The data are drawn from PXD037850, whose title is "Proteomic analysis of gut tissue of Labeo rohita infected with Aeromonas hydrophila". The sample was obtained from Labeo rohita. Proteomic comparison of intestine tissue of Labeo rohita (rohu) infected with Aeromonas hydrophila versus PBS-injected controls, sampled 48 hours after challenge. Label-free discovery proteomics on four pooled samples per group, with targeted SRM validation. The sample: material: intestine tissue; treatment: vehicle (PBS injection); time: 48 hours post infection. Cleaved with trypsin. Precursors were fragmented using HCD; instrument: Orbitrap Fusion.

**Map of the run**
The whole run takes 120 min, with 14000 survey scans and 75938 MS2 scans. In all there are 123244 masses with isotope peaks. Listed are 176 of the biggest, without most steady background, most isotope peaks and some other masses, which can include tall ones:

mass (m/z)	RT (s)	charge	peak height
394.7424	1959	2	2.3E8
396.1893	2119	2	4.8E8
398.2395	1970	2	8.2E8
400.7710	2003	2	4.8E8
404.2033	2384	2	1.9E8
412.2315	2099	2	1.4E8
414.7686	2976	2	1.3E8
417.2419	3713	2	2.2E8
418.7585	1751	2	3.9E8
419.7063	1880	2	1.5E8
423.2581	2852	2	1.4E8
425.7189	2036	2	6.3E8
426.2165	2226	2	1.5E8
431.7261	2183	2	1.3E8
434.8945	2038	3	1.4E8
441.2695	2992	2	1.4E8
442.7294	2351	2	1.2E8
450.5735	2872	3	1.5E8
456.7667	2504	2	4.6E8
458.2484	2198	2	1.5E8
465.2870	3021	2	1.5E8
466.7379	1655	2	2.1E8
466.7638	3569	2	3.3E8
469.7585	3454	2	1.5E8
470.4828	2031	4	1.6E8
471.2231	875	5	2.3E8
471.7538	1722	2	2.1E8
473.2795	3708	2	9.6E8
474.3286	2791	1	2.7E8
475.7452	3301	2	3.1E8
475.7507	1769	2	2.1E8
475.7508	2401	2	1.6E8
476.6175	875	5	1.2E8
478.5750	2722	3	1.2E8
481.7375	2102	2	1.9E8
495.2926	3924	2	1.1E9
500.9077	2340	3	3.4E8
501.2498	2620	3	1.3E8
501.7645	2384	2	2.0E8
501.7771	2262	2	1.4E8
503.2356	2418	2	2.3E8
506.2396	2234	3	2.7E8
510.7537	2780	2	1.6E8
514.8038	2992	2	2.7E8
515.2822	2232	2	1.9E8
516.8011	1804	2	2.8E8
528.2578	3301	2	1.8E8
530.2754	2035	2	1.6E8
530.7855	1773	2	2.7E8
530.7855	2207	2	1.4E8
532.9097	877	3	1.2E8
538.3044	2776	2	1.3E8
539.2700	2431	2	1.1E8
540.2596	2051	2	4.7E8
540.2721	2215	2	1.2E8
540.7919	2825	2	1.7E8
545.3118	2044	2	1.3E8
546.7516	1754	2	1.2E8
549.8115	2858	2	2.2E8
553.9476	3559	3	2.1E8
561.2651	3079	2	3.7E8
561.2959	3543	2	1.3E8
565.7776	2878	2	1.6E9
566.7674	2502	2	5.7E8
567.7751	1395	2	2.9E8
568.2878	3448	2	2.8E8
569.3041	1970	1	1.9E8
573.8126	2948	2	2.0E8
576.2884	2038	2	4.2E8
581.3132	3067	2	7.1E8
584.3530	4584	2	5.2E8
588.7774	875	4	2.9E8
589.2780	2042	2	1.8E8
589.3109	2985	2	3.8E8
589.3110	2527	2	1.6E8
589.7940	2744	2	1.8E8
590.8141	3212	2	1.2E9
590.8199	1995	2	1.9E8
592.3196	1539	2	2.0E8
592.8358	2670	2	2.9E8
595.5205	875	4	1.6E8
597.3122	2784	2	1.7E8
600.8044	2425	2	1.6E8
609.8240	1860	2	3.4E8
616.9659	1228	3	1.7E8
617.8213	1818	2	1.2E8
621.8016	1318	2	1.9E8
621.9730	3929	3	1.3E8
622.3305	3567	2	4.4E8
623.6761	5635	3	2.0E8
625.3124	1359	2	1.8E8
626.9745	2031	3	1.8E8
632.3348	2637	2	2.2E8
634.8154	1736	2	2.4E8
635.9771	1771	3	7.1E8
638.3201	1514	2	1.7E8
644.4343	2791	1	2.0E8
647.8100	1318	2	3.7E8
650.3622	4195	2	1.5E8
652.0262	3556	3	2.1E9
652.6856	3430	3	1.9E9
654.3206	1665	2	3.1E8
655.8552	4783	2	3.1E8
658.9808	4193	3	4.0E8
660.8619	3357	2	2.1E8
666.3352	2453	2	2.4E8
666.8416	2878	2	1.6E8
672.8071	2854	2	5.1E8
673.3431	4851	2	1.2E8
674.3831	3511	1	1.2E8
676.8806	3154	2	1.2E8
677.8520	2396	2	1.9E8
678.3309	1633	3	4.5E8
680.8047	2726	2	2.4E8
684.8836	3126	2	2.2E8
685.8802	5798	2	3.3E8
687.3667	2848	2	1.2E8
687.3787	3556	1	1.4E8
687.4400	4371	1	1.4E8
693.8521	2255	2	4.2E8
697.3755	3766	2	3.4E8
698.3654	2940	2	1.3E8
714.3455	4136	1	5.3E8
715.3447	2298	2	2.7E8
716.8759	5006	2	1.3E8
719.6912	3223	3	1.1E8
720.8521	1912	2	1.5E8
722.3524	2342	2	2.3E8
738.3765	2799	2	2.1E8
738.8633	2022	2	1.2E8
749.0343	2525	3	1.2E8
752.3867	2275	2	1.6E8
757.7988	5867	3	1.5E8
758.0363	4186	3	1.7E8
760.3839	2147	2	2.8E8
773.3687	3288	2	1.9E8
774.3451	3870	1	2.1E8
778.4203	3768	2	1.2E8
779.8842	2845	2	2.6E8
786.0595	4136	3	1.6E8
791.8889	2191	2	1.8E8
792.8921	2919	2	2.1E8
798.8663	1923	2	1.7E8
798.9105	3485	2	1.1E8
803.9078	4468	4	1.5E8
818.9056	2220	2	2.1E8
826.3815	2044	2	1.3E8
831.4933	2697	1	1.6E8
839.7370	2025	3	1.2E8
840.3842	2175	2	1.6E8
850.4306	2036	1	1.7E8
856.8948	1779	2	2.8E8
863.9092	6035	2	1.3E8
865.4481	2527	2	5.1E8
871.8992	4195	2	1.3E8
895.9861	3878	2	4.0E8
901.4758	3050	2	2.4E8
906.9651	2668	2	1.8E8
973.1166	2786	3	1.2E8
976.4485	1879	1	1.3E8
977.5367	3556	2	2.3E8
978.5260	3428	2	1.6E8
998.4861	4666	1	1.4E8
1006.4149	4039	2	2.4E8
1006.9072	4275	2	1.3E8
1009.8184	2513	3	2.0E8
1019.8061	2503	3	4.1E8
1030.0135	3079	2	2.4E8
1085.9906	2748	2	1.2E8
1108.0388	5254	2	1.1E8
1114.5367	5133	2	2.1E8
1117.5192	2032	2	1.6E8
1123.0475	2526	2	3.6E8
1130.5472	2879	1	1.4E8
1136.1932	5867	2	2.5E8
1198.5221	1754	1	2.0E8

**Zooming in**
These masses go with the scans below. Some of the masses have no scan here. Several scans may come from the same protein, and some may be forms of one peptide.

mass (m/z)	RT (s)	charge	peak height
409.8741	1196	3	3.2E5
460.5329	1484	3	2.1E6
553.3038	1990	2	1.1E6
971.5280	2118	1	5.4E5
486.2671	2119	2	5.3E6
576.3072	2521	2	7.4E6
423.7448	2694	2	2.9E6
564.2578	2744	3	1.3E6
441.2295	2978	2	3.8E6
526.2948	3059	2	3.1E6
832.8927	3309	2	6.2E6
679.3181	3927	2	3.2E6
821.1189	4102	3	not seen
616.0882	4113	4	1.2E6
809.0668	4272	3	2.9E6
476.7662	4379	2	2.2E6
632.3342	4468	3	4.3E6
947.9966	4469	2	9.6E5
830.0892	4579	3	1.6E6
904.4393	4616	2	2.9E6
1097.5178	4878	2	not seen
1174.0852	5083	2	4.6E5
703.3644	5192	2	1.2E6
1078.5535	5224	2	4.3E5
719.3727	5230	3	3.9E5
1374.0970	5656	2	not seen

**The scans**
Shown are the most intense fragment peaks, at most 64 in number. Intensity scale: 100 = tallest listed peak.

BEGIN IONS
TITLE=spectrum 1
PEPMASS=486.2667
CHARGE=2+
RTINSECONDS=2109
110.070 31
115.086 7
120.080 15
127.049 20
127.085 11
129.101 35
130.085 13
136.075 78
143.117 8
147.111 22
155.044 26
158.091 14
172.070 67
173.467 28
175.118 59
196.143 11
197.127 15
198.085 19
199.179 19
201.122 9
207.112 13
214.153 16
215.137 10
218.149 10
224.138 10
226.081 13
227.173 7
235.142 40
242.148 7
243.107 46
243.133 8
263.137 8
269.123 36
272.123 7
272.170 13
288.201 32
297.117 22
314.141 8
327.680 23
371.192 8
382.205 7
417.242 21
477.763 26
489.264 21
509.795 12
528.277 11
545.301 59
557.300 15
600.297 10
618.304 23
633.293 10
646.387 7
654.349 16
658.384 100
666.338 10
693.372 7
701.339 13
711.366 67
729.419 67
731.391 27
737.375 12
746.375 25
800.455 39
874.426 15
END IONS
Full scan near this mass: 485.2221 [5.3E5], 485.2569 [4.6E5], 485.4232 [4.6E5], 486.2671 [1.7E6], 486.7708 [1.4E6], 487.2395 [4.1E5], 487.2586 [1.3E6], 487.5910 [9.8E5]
Plausible peptides:
* GNAALQEIR [0.99]
Protein: Retinol dehydrogenase 12 (H4Q32_019623, A0ABQ8LMQ9)
Identified fragments:
ion	m/z
b2-NH3	155.044
y1-NH3	158.091
b2	172.070
y1	175.118
internal-LQ-CO	214.153
internal-EI-CO	215.137
b3-NH3	226.081
internal-LQ	242.148
b3	243.107
internal-EI	243.133
y2	288.201
b4-NH3	297.117
b4	314.141
internal-LQE	371.192
y3	417.242
y4-NH3	528.277
y4	545.301
y5	658.384
y6	729.419
y7	800.455

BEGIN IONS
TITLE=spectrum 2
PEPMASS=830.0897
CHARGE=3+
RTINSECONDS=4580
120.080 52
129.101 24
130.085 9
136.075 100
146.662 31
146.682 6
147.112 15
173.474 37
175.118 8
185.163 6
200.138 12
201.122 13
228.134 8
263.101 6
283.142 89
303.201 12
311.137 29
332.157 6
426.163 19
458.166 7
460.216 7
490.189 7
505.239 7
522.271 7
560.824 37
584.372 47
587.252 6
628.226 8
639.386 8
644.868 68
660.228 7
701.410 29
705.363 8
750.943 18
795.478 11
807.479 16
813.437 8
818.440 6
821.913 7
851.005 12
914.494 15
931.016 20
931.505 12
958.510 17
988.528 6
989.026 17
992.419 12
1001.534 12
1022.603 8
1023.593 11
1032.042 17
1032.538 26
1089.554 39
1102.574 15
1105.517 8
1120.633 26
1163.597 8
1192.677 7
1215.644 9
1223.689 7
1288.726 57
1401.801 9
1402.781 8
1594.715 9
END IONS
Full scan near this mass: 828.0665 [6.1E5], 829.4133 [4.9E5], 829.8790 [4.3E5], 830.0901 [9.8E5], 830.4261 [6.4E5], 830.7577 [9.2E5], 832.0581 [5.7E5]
Plausible peptides:
* YFDSDC(cam)SLVLPAPPARDPALGVK [0.99]
Protein: Retinol dehydrogenase 12 (H4Q32_019623, A0ABQ8LMQ9)
Identified fragments:
ion	m/z
Imm-F	120.080
y1-H2O	129.101
y1-NH3	130.085
Imm-Y	136.075
y1	147.112
internal-SL	201.122
internal-FD	263.101
a2	283.142
y3	303.201
b2	311.137
b3	426.163
internal-C(cam)SLV	460.216
y11^2	560.824
y6	584.372
b5	628.226
y13^2	644.868
y14^2	701.410
y15^2	750.943
y16^2	807.479
y17^2	851.005
y18^2	931.016
y19^2	988.528
y10	1023.593
y20^2	1032.042
y20^2 iso1	1032.538
y21^2	1089.554
y11	1120.633
y13	1288.726
y14	1401.801

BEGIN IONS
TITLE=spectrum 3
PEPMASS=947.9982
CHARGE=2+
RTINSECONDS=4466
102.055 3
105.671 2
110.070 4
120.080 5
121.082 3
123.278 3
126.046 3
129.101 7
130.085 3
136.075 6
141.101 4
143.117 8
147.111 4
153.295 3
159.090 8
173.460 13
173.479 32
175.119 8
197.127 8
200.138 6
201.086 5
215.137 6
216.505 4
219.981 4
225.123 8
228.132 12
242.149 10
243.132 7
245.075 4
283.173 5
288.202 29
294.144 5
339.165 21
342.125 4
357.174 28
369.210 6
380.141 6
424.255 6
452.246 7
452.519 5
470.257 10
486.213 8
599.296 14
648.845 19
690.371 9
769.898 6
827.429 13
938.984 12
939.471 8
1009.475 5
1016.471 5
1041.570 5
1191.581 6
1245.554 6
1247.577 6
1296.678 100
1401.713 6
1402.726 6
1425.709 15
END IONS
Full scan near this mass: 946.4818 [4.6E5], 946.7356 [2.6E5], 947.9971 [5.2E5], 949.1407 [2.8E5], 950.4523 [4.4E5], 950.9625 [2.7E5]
Plausible peptides:
* ELNLEPSATLHSLSDLR [0.99]
Protein: Tenascin-like isoform X1 (ROHU_016884, A0A498NI70)
Identified fragments:
ion	m/z
a1	102.055
Imm-H	110.070
y1	175.119
internal-LN-CO	200.138
a2	215.137
b2-H2O	225.123
internal-LN	228.132
b2	243.132
y2	288.202
b3-H2O	339.165
b3	357.174
b4-H2O	452.246
b4	470.257
b5	599.296
y12^2	648.845
y6	690.371
y14^2	769.898
y7	827.429
p-H2O^2	938.984
p-NH3^2	939.471
y9	1041.570
y12	1296.678
y13	1425.709

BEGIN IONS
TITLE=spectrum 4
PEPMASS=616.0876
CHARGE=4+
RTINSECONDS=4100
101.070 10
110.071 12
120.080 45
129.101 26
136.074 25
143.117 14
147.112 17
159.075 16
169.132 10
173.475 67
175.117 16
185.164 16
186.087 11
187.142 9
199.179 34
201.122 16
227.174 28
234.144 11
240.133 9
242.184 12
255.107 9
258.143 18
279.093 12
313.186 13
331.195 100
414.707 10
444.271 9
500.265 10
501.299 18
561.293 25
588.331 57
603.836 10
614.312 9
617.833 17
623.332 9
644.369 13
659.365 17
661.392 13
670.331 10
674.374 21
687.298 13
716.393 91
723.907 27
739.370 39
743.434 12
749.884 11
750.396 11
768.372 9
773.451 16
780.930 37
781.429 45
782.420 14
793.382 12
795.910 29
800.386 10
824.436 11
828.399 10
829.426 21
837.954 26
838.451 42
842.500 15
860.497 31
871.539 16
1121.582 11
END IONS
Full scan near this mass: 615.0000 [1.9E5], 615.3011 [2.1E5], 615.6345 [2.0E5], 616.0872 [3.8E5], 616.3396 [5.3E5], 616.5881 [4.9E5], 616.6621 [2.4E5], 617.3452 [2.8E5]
Plausible peptides:
* ILEEEKELHILVNNAGASGLPSK [0.99]
Protein: Retinol dehydrogenase 12 (H4Q32_019623, A0ABQ8LMQ9)
Identified fragments:
ion	m/z
Imm-H	110.071
y1-H2O	129.101
y1	147.112
internal-AS	159.075
internal-NA	186.087
a2	199.179
b2	227.174
y2	234.144
internal-EK-H2O	240.133
internal-EK	258.143
y3-H2O	313.186
y3	331.195
internal-EKEL	500.265
y5	501.299
b9^2	561.293
y6	588.331
b10^2	617.833
y7	659.365
b11^2	674.374
y8	716.393
b12^2	723.907
b13^2	780.930
b13^2 iso1	781.429
b14-NH3^2	829.426
b14^2	837.954
b14^2 iso1	838.451
b9	1121.582

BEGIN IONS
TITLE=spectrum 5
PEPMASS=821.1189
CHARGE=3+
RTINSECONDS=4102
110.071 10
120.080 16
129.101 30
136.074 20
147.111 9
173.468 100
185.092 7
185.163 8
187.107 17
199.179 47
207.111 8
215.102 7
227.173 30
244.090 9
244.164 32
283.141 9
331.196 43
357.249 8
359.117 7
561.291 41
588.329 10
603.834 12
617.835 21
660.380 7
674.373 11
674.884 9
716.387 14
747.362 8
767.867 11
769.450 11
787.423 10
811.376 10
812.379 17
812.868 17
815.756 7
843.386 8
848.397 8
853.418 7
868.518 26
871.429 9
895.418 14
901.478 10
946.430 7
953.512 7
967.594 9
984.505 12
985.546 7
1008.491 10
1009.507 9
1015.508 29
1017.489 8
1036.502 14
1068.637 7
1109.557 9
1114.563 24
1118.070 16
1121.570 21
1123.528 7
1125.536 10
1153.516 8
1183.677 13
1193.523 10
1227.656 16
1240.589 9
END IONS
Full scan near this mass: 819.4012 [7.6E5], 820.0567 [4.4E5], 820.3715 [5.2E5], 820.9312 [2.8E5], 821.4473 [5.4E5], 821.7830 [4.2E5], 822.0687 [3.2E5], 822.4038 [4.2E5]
The same neutral mass as scan 4, in a different charge state and at about the same time. Recurring here: that scan's b9, b9^2, b10^2, b11^2, y1, y3, y6 and y8.
Plausible peptides:
* ILEEEKELHILVNNAGASGLPSK [0.99]
Protein: Retinol dehydrogenase 12 (H4Q32_019623, A0ABQ8LMQ9)
Identified fragments:
ion	m/z
Imm-H	110.071
y1-H2O	129.101
y1	147.111
a2	199.179
b2	227.173
y3	331.196
b9^2	561.291
y6	588.329
b10^2	617.835
b11^2	674.373
y8	716.387
y9	787.423
b7-H2O	853.418
b7	871.429
y10	901.478
b8	984.505
b19^2	1009.507
y11	1015.508
y21-NH3^2	1109.557
y12	1114.563
y21^2	1118.070
b9	1121.570
y13	1227.656

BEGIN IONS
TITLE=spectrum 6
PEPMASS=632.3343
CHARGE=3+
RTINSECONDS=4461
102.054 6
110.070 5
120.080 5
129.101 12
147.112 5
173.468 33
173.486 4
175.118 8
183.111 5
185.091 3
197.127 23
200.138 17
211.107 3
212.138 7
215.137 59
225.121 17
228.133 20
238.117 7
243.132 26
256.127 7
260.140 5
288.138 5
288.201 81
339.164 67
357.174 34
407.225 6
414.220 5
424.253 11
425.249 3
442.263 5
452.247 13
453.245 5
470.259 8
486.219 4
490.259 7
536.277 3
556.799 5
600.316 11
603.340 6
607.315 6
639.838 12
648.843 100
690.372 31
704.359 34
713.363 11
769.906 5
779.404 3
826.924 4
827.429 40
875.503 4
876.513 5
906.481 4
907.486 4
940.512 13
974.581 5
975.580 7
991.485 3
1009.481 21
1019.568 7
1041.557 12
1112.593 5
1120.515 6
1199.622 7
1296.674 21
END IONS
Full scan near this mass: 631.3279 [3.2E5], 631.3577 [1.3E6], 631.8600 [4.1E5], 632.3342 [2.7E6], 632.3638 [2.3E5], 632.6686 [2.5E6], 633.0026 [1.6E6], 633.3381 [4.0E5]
Same neutral mass as scan 3, in a different charge state and at about the same time. Shared peaks include scan 3's y1, y2, y6, y7, y9, y12, y12^2 and y14^2.
Plausible peptides:
* ELNLEPSATLHSLSDLR [0.99]
Protein: Tenascin-like isoform X1 (ROHU_016884, A0A498NI70)
Identified fragments:
ion	m/z
a1	102.054
Imm-H	110.070
y1	175.118
internal-PS	185.091
internal-LN-CO	200.138
a2	215.137
b2-H2O	225.121
internal-LN	228.133
internal-PSA-H2O	238.117
b2	243.132
internal-PSA	256.127
y2	288.201
b3-H2O	339.164
b3	357.174
y7^2	414.220
a4	442.263
b4-H2O	452.247
b4	470.259
y4	490.259
y10^2	556.799
y11^2	600.316
y5	603.340
internal-PSATLH	607.315
y12-H2O^2	639.838
y12^2	648.843
y6	690.372
y13-H2O^2	704.359
y13^2	713.363
y14^2	769.906
y15^2	826.924
y7	827.429
y8	940.512
y9	1041.557
y10	1112.593
y11	1199.622
y12	1296.674

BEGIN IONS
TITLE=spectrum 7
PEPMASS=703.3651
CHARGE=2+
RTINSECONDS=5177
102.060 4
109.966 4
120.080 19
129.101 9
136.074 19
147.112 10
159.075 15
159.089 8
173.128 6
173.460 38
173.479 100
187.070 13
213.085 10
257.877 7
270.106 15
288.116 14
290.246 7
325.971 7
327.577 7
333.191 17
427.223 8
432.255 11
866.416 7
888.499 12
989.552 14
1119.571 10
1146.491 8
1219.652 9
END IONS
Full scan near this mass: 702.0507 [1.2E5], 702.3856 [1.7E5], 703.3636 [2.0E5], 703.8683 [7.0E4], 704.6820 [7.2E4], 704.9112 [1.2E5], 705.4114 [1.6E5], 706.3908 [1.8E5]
Plausible peptides:
* DATETTLELVWK [0.99]
Protein: Tenascin-like isoform X1 (ROHU_016884, A0A498NI70)
Identified fragments:
ion	m/z
y1-H2O	129.101
y1	147.112
a2	159.075
Imm-W	159.089
b2	187.070
b3-H2O	270.106
b3	288.116
y2	333.191
y3	432.255
y7	888.499
y8	989.552
y10	1219.652

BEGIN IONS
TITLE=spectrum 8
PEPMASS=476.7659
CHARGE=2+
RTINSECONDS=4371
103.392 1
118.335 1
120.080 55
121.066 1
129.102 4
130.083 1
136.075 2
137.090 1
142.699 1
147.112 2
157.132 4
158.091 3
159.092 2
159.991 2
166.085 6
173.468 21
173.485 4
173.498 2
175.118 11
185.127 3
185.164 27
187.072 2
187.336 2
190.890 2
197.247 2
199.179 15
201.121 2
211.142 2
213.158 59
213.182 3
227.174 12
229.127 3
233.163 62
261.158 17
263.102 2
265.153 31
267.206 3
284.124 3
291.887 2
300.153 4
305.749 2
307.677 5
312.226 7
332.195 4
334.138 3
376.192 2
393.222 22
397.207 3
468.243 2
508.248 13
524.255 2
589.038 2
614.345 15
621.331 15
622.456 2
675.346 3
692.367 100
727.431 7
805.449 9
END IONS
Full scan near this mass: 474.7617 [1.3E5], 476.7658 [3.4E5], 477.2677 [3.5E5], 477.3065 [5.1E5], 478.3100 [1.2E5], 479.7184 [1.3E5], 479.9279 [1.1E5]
Plausible peptides:
* FIALDFAR [0.99]
Protein: Retinol dehydrogenase 12 (H4Q32_019623, A0ABQ8LMQ9)
Identified fragments:
ion	m/z
Imm-F	120.080
internal-IA-CO	157.132
y1-NH3	158.091
y1	175.118
internal-IA	185.127
y2-NH3	229.127
a2	233.163
b2	261.158
internal-DF	263.102
internal-ALD	300.153
b3	332.195
internal-DFA	334.138
y3-NH3	376.192
y3	393.222
y4	508.248
y5	621.331
y6-NH3	675.346
y6	692.367
y7	805.449

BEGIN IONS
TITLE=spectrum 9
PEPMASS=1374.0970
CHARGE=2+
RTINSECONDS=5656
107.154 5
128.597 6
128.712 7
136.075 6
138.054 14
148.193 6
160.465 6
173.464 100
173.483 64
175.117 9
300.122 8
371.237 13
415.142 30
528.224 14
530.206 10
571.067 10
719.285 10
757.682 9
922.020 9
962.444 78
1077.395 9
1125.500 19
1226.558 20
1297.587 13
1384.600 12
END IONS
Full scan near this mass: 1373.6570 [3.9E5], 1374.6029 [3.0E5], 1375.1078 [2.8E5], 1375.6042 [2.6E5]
Plausible peptides:
* (ac)-ADADLDFTTGDAGASATYPMQC(cam)SALR [0.90]
Protein: Eukaryotic translation initiation factor 5A (ROHU_008715, A0A498MEW8)
Identified fragments:
ion	m/z
Imm-Y	136.075
y1	175.117
b4	415.142
b5	528.224
y8	962.444
y9	1125.500
y10	1226.558
y11	1297.587

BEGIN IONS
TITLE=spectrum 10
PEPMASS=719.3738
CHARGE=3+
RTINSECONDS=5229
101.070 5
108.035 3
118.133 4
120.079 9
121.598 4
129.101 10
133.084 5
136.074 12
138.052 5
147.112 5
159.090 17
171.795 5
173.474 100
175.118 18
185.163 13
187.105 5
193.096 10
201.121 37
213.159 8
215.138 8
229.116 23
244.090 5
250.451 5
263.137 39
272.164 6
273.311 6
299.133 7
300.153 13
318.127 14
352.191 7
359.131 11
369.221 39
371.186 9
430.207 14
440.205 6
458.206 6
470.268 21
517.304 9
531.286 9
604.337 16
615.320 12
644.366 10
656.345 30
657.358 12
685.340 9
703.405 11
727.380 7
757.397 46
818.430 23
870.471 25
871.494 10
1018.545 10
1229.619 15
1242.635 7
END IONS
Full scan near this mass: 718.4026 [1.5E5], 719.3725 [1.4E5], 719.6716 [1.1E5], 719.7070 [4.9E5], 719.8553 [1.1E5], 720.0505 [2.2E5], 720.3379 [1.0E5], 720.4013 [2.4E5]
Plausible peptides:
* DLAASNIQTDSAVLTWTPPR [0.99]
Protein: Tenascin-like isoform X1 (ROHU_016884, A0A498NI70)
Identified fragments:
ion	m/z
Imm-Q	101.070
Imm-W	159.090
y1	175.118
internal-VL-CO	185.163
a2	201.121
internal-VL	213.159
internal-LT	215.138
b2	229.116
b3	300.153
y3-NH3	352.191
y3	369.221
b4	371.186
b5-H2O	440.205
y4	470.268
y5	656.345
b7	685.340
y6	757.397
y7	870.471
y11	1242.635

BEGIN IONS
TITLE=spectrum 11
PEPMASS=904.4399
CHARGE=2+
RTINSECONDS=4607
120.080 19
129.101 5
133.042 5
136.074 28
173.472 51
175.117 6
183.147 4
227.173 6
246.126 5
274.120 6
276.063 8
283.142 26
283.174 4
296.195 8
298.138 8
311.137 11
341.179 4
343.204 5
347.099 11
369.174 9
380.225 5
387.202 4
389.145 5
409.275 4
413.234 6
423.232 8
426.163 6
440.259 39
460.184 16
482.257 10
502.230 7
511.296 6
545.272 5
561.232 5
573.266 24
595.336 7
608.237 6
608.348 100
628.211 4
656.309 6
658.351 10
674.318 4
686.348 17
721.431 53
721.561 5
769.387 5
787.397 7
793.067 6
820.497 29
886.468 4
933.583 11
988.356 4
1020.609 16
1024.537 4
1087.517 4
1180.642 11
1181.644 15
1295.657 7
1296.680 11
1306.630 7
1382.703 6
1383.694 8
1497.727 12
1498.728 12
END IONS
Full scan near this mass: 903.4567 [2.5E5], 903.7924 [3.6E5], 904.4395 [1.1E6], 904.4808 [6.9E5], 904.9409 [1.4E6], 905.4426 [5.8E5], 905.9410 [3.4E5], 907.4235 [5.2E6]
Relative to scan 2, this peptide measures about 680.38 Da lighter. The peaks in common include scan 2's b2 and b3. Moved by the same mass: that scan's y10 to 343.204 (y3 here), y11 to 440.259 (y4 here), y13 to 608.348 (y6 here), y14 to 721.431 (y7 here).
Plausible peptides:
* YFDSDC(cam)SLVLPAPPAR [0.99]
Protein: Retinol dehydrogenase 12 (H4Q32_019623, A0ABQ8LMQ9)
Identified fragments:
ion	m/z
Imm-F	120.080
Imm-C(cam)	133.042
Imm-Y	136.074
y1	175.117
internal-DC(cam)	276.063
a2	283.142
b2	311.137
y3	343.204
y4-NH3	423.232
b3	426.163
y4	440.259
y5	511.296
y6	608.348
y7	721.431
y8	820.497
y9	933.583
b8	988.356
y10	1020.609
y11	1180.642
y11 iso1	1181.644
y12	1295.657
y13	1382.703
y13 iso1	1383.694
y14	1497.727
y14 iso1	1498.728

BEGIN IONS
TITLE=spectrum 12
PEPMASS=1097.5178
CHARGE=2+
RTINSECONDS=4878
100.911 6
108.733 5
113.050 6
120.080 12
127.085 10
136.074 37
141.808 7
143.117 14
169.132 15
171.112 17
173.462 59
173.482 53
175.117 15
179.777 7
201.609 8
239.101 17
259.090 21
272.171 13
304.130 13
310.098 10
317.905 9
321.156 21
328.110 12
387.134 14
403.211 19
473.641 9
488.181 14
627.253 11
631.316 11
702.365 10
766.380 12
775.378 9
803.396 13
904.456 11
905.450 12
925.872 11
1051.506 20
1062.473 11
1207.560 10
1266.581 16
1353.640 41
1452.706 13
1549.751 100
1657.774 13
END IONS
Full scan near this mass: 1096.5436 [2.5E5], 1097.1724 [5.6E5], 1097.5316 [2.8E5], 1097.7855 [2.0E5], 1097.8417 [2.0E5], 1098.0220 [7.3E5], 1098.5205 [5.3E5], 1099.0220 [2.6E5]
Plausible peptides:
* GLEESEPVSNTFTTALDMPR [0.99]
Protein: Tenascin-like isoform X1 (ROHU_016884, A0A498NI70)
Identified fragments:
ion	m/z
Imm-F	120.080
a2	143.117
b2	171.112
y1	175.117
internal-EE	259.090
y2	272.171
y3	403.211
b6-H2O	627.253
y5	631.316
y6	702.365
y14-H2O^2	766.380
y14^2	775.378
y7	803.396
y8	904.456
y9	1051.506
y11	1266.581
y12	1353.640
y13	1452.706
y14	1549.751

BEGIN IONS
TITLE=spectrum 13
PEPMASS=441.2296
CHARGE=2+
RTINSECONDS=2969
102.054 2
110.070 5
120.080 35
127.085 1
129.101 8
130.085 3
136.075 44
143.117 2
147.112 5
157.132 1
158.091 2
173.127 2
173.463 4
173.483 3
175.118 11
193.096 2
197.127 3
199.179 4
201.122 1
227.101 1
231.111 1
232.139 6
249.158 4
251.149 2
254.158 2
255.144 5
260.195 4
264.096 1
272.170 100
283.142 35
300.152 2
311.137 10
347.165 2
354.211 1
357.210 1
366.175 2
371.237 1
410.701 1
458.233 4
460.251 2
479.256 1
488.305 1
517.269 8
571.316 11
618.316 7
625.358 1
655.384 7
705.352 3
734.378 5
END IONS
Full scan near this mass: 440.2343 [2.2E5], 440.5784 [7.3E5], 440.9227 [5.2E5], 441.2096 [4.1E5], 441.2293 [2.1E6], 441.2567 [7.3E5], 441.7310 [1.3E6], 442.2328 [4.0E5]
Plausible peptides:
* FYIADPR [0.99]
Protein: Tenascin-like isoform X1 (ROHU_016884, A0A498NI70)
Identified fragments:
ion	m/z
Imm-F	120.080
Imm-Y	136.075
y1-NH3	158.091
y1	175.118
y2-H2O	254.158
y2-NH3	255.144
y2	272.170
a2	283.142
internal-IAD	300.152
b2	311.137
y4	458.233
y5	571.316
y6	734.378

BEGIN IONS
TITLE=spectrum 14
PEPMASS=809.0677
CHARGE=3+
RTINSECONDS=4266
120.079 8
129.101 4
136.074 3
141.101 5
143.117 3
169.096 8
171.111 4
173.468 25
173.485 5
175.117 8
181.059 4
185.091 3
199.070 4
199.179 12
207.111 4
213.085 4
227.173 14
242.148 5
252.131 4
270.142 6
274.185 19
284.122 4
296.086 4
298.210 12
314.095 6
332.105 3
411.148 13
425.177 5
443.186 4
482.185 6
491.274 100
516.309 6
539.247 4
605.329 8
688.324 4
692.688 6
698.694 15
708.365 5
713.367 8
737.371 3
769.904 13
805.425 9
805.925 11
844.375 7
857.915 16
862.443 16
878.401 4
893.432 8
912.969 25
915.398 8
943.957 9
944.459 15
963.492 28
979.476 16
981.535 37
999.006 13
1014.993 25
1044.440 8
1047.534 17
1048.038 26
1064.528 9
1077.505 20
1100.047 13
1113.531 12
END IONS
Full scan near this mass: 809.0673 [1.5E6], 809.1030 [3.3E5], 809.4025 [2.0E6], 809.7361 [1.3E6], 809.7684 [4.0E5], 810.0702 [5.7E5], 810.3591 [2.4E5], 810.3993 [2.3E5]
Plausible peptides:
* ESDPATTNALTDLDPPRDLEVR [0.99]
Protein: Tenascin-like isoform X1 (ROHU_016884, A0A498NI70)
Identified fragments:
ion	m/z
internal-PA-CO	141.101
internal-PA	169.096
y1	175.117
internal-DP-CO	185.091
b2-H2O	199.070
internal-DP	213.085
internal-PAT-H2O	252.131
internal-PAT	270.142
y2	274.185
internal-DPA	284.122
b3-H2O	314.095
b3	332.105
b4-H2O	411.148
b5-H2O	482.185
y8^2	491.274
y4	516.309
y10^2	605.329
y19^3	698.694
internal-PPRDLE	708.365
y12^2	713.367
y13^2	769.904
y14^2	805.425
y14^2 iso1	805.925
y15^2	862.443
y16^2	912.969
y17^2	963.492
y8	981.535
y18^2	999.006
y19^2	1047.534
y19^2 iso1	1048.038

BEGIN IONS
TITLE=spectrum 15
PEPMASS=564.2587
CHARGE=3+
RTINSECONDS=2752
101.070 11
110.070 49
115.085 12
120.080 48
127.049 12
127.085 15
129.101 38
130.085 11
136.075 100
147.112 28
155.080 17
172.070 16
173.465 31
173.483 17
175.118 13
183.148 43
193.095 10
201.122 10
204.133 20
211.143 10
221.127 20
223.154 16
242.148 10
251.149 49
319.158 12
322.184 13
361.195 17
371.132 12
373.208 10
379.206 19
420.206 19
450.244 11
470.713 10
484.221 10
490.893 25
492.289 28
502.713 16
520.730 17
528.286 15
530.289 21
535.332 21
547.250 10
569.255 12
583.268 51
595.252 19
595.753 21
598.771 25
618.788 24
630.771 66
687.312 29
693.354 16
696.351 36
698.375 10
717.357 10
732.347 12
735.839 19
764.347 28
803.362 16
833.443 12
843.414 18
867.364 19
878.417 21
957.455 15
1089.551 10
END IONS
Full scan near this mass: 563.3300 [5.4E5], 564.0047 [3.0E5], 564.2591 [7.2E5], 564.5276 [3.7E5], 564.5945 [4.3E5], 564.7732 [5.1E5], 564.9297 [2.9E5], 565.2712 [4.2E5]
Plausible peptides:
* YGPIAGGAHGEDM(ox)FPR [0.99]
Protein: Tenascin-like isoform X1 (ROHU_016884, A0A498NI70)
Identified fragments:
ion	m/z
Imm-H	110.070
Imm-F	120.080
Imm-Y	136.075
y1	175.118
a2	193.095
internal-IAG	242.148
y8-CH4SO^2	470.713
y14^3	490.893
y8^2	502.713
y11^2	595.252
y11^2 iso1	595.753
y12-CH4SO^2	598.771
y12^2	630.771
y13^2	687.312
y15-CH4SO^2	732.347
y14^2	735.839
y15^2	764.347
y7-CH4SO	803.362
y7	867.364

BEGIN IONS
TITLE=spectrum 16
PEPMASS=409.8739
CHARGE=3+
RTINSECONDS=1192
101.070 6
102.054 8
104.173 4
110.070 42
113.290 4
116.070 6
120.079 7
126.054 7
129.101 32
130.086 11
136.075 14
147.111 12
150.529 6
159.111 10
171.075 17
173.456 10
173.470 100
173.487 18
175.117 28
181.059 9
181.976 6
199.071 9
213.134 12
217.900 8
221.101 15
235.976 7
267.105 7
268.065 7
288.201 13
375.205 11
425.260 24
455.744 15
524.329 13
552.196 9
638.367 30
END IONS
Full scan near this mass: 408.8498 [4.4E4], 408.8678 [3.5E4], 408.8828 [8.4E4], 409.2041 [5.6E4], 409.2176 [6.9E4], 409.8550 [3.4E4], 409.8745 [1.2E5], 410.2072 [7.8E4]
Plausible peptides:
* ESTGSQNVHLR [0.99]
Protein: Retinol dehydrogenase 12 (H4Q32_019623, A0ABQ8LMQ9)
Identified fragments:
ion	m/z
Imm-Q	101.070
a1	102.054
Imm-H	110.070
y1	175.117
b2-H2O	199.071
y3^2	213.134
y2	288.201
y6-NH3^2	375.205
y3	425.260
y8^2	455.744
y4	524.329
y5	638.367

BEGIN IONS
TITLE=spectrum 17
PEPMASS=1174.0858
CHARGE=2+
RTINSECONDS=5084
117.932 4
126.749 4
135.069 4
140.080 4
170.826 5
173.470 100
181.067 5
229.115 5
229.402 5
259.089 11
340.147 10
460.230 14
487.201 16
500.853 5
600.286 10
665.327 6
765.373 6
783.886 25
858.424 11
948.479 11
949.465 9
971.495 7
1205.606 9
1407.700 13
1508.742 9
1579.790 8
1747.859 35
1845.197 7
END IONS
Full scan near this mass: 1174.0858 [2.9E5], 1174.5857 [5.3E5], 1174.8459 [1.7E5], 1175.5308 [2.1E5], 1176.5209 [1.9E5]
Plausible peptides:
* EEVELPAATTTYALNGLNPGMR [0.90]
Protein: Tenascin-like isoform X1 (ROHU_016884, A0A498NI70)
Identified fragments:
ion	m/z
b2	259.089
b3-H2O	340.147
y4	460.230
b4	487.201
b5	600.286
y8	858.424
y9	971.495
y11	1205.606
y13	1407.700
y14	1508.742
y15	1579.790
y17	1747.859

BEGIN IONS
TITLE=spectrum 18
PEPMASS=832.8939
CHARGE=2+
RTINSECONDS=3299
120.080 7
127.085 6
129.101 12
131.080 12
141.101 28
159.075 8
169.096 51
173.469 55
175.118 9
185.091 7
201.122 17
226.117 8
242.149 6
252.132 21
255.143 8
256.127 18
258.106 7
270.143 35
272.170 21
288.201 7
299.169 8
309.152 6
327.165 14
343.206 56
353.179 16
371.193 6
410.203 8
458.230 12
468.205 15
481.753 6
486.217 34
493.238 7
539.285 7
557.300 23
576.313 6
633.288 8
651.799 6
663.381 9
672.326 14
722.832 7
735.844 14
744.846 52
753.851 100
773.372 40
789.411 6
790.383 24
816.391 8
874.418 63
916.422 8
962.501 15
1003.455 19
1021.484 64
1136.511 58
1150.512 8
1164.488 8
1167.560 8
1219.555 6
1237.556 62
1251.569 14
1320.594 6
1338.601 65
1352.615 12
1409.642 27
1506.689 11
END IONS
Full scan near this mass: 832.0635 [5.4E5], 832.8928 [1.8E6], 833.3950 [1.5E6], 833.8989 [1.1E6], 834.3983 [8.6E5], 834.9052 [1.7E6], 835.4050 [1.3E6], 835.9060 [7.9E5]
Plausible peptides:
* SAPATTDFTTDVDAPR [0.99]
Protein: Tenascin-like isoform X1 (ROHU_016884, A0A498NI70)
Identified fragments:
ion	m/z
Imm-F	120.080
a2	131.080
internal-AP-CO	141.101
b2	159.075
internal-AP	169.096
y1	175.118
internal-PAT-H2O	252.132
y2-NH3	255.143
b3	256.127
internal-PAT	270.143
y2	272.170
a4	299.169
b4-H2O	309.152
b4	327.165
y3	343.206
b5-H2O	410.203
y4	458.230
internal-PATTD	486.217
y5-H2O	539.285
y5	557.300
y6	672.326
y14-H2O^2	744.846
y14^2	753.851
y7	773.372
y8	874.418
y9	1021.484
y10	1136.511
y11-H2O	1219.555
y11	1237.556
y12-H2O	1320.594
y12	1338.601
y13	1409.642
y14	1506.689

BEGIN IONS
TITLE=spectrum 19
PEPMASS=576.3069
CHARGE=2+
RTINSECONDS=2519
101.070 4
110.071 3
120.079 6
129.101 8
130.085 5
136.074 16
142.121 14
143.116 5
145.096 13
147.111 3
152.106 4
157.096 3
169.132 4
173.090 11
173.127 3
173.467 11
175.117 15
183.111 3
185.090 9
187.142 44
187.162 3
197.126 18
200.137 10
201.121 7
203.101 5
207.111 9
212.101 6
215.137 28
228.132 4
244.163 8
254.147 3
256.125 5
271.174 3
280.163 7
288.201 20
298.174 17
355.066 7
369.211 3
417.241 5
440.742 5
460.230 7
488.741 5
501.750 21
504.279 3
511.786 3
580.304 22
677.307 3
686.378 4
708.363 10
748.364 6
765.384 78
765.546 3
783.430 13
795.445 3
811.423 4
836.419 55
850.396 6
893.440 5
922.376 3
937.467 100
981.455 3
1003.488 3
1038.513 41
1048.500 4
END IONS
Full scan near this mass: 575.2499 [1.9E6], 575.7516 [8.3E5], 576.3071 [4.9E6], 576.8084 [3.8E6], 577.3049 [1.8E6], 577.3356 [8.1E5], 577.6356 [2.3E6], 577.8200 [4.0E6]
Plausible peptides:
* ITTAGQYELR [0.99]
Protein: Tenascin-like isoform X1 (ROHU_016884, A0A498NI70)
Identified fragments:
ion	m/z
Imm-Q	101.070
Imm-Y	136.074
internal-TA-CO	145.096
internal-TA	173.090
y1	175.117
internal-TT-H2O	185.090
a2	187.142
b2-H2O	197.126
internal-TT	203.101
b2	215.137
y2-NH3	271.174
y2	288.201
b3-H2O	298.174
b4-H2O	369.211
y3	417.241
y8-H2O^2	460.230
y4	580.304
y5	708.363
y6	765.384
y7	836.419
y8	937.467
y9	1038.513

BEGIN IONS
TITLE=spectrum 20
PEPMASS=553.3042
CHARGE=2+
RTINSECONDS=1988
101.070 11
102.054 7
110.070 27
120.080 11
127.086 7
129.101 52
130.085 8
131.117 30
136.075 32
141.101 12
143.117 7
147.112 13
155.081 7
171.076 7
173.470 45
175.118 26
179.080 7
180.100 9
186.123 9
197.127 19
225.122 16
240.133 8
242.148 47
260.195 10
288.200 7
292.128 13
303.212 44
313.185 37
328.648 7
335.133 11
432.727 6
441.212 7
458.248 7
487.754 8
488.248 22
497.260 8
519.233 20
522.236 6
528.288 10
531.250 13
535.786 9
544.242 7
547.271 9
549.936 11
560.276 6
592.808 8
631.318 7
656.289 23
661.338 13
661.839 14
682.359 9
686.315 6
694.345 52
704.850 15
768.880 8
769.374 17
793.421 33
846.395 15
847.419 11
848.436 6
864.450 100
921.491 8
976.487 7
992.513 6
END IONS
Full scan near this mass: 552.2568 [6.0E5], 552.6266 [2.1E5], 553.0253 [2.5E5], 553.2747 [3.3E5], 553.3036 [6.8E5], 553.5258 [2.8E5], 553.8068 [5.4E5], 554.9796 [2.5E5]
Plausible peptides:
* LQAVFEDKR [0.99]
Protein: Tenascin-like isoform X1 (ROHU_016884, A0A498NI70)
Identified fragments:
ion	m/z
Imm-Q	101.070
Imm-E	102.054
Imm-F	120.080
y1	175.118
b2-NH3	225.122
b2	242.148
y2	303.212
b3	313.185
y7^2	432.727
y8-H2O^2	487.754
y8-NH3^2	488.248
y5	694.345
y6	793.421
y7-NH3	847.419
y7	864.450
y8	992.513

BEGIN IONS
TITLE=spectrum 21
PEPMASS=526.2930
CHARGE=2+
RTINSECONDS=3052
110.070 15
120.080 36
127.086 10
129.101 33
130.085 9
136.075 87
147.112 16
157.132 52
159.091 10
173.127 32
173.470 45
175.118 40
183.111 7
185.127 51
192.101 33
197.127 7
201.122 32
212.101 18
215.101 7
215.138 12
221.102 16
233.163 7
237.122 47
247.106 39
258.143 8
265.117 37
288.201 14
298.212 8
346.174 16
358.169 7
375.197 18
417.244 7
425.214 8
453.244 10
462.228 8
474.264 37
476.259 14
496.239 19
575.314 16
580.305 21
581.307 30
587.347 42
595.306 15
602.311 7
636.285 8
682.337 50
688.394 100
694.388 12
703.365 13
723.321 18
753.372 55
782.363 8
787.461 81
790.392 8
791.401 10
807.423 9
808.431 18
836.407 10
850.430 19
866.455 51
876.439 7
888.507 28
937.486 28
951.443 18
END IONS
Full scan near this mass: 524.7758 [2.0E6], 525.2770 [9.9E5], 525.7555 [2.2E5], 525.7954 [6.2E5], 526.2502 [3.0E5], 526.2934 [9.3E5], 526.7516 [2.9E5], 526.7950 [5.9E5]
Plausible peptides:
* YTVTLVAER [0.99]
Protein: Tenascin-like isoform X1 (ROHU_016884, A0A498NI70)
Identified fragments:
ion	m/z
Imm-Y	136.075
y1	175.118
a2	237.122
b2-H2O	247.106
b2	265.117
b3-H2O	346.174
y3-NH3	358.169
y3	375.197
y4	474.264
y5	587.347
y6	688.394
y7	787.461
y8	888.507
Another precursor seems to contribute: LALASVGYEK, charge 2, m/z 525.80; its peaks: y1 147.112, b2 185.127, b3 298.212, y4 496.239, y5 595.306, y6 682.337, y7 753.372, y8 866.455, y9 937.486

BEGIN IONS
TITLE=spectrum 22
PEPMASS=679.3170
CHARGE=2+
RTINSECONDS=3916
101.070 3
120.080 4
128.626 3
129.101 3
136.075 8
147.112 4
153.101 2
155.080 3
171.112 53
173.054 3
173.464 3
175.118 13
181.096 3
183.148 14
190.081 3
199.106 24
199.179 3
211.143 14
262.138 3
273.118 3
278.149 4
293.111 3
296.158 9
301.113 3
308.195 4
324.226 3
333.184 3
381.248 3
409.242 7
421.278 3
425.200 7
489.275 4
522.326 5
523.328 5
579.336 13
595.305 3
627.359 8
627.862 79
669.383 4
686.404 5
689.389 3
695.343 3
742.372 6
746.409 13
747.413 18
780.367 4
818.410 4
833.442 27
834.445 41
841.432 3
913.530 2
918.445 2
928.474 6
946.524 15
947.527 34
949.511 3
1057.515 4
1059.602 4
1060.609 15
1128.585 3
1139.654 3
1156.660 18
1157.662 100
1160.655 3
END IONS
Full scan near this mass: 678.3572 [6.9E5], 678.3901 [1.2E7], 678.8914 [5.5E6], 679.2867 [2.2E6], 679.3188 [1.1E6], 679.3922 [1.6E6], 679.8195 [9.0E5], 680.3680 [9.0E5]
Plausible peptides:
* DGQESVFAVYDK [0.90]
Protein: Tenascin-like isoform X1 (ROHU_016884, A0A498NI70)
Identified fragments:
ion	m/z
Imm-Q	101.070
Imm-F	120.080
y1-H2O	129.101
Imm-Y	136.075
y1	147.112
b2	173.054
y2	262.138
a3	273.118
b3	301.113
y3	425.200
y5	595.305
y6	742.372
y7	841.432
y8	928.474
y9	1057.515

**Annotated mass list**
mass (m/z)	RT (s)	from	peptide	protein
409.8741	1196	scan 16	ESTGSQNVHLR	Retinol dehydrogenase 12 (A0ABQ8LMQ9)
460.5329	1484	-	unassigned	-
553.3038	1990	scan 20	LQAVFEDKR	Tenascin-like isoform X1 (A0A498NI70)
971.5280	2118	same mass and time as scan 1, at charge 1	GNAALQEIR	Retinol dehydrogenase 12 (A0ABQ8LMQ9)
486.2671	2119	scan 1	GNAALQEIR	Retinol dehydrogenase 12 (A0ABQ8LMQ9)
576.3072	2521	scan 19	ITTAGQYELR	Tenascin-like isoform X1 (A0A498NI70)
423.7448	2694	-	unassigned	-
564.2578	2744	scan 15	YGPIAGGAHGEDM(ox)FPR	Tenascin-like isoform X1 (A0A498NI70)
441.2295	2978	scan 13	FYIADPR	Tenascin-like isoform X1 (A0A498NI70)
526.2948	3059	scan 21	YTVTLVAER	Tenascin-like isoform X1 (A0A498NI70)
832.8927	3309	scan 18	SAPATTDFTTDVDAPR	Tenascin-like isoform X1 (A0A498NI70)
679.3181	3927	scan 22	DGQESVFAVYDK	Tenascin-like isoform X1 (A0A498NI70)
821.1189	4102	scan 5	ILEEEKELHILVNNAGASGLPSK	Retinol dehydrogenase 12 (A0ABQ8LMQ9)
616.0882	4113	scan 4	ILEEEKELHILVNNAGASGLPSK	Retinol dehydrogenase 12 (A0ABQ8LMQ9)
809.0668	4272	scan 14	ESDPATTNALTDLDPPRDLEVR	Tenascin-like isoform X1 (A0A498NI70)
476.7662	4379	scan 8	FIALDFAR	Retinol dehydrogenase 12 (A0ABQ8LMQ9)
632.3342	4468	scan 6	ELNLEPSATLHSLSDLR	Tenascin-like isoform X1 (A0A498NI70)
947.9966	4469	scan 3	ELNLEPSATLHSLSDLR	Tenascin-like isoform X1 (A0A498NI70)
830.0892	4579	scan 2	YFDSDC(cam)SLVLPAPPARDPALGVK	Retinol dehydrogenase 12 (A0ABQ8LMQ9)
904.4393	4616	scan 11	YFDSDC(cam)SLVLPAPPAR	Retinol dehydrogenase 12 (A0ABQ8LMQ9)
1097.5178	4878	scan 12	GLEESEPVSNTFTTALDMPR	Tenascin-like isoform X1 (A0A498NI70)
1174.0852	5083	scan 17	EEVELPAATTTYALNGLNPGMR	Tenascin-like isoform X1 (A0A498NI70)
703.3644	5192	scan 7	DATETTLELVWK	Tenascin-like isoform X1 (A0A498NI70)
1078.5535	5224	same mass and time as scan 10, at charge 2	DLAASNIQTDSAVLTWTPPR	Tenascin-like isoform X1 (A0A498NI70)
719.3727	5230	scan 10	DLAASNIQTDSAVLTWTPPR	Tenascin-like isoform X1 (A0A498NI70)
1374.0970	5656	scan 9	(ac)-ADADLDFTTGDAGASATYPMQC(cam)SALR	Eukaryotic translation initiation factor 5A (A0A498MEW8)

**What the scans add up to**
- Scans 1, 2, 4, 5, 8, 11 and 16: 6 peptides of Retinol dehydrogenase 12 (H4Q32_019623, A0ABQ8LMQ9). These scans cover residues 83-90, 105-124, 141-163 and 313-335 of its 347 residues.
- Scans 3, 6, 7, 10, 12, 13, 14, 15, 17, 18, 19, 20, 21 and 22: 13 peptides of Tenascin-like isoform X1 (ROHU_016884, A0A498NI70). These scans cover residues 900-915, 946-979, 1000-1030, 1878-1897, 1970-2005, 2024-2040, 2049-2057, 2158-2167 and 2172-2190 of its 2261 residues.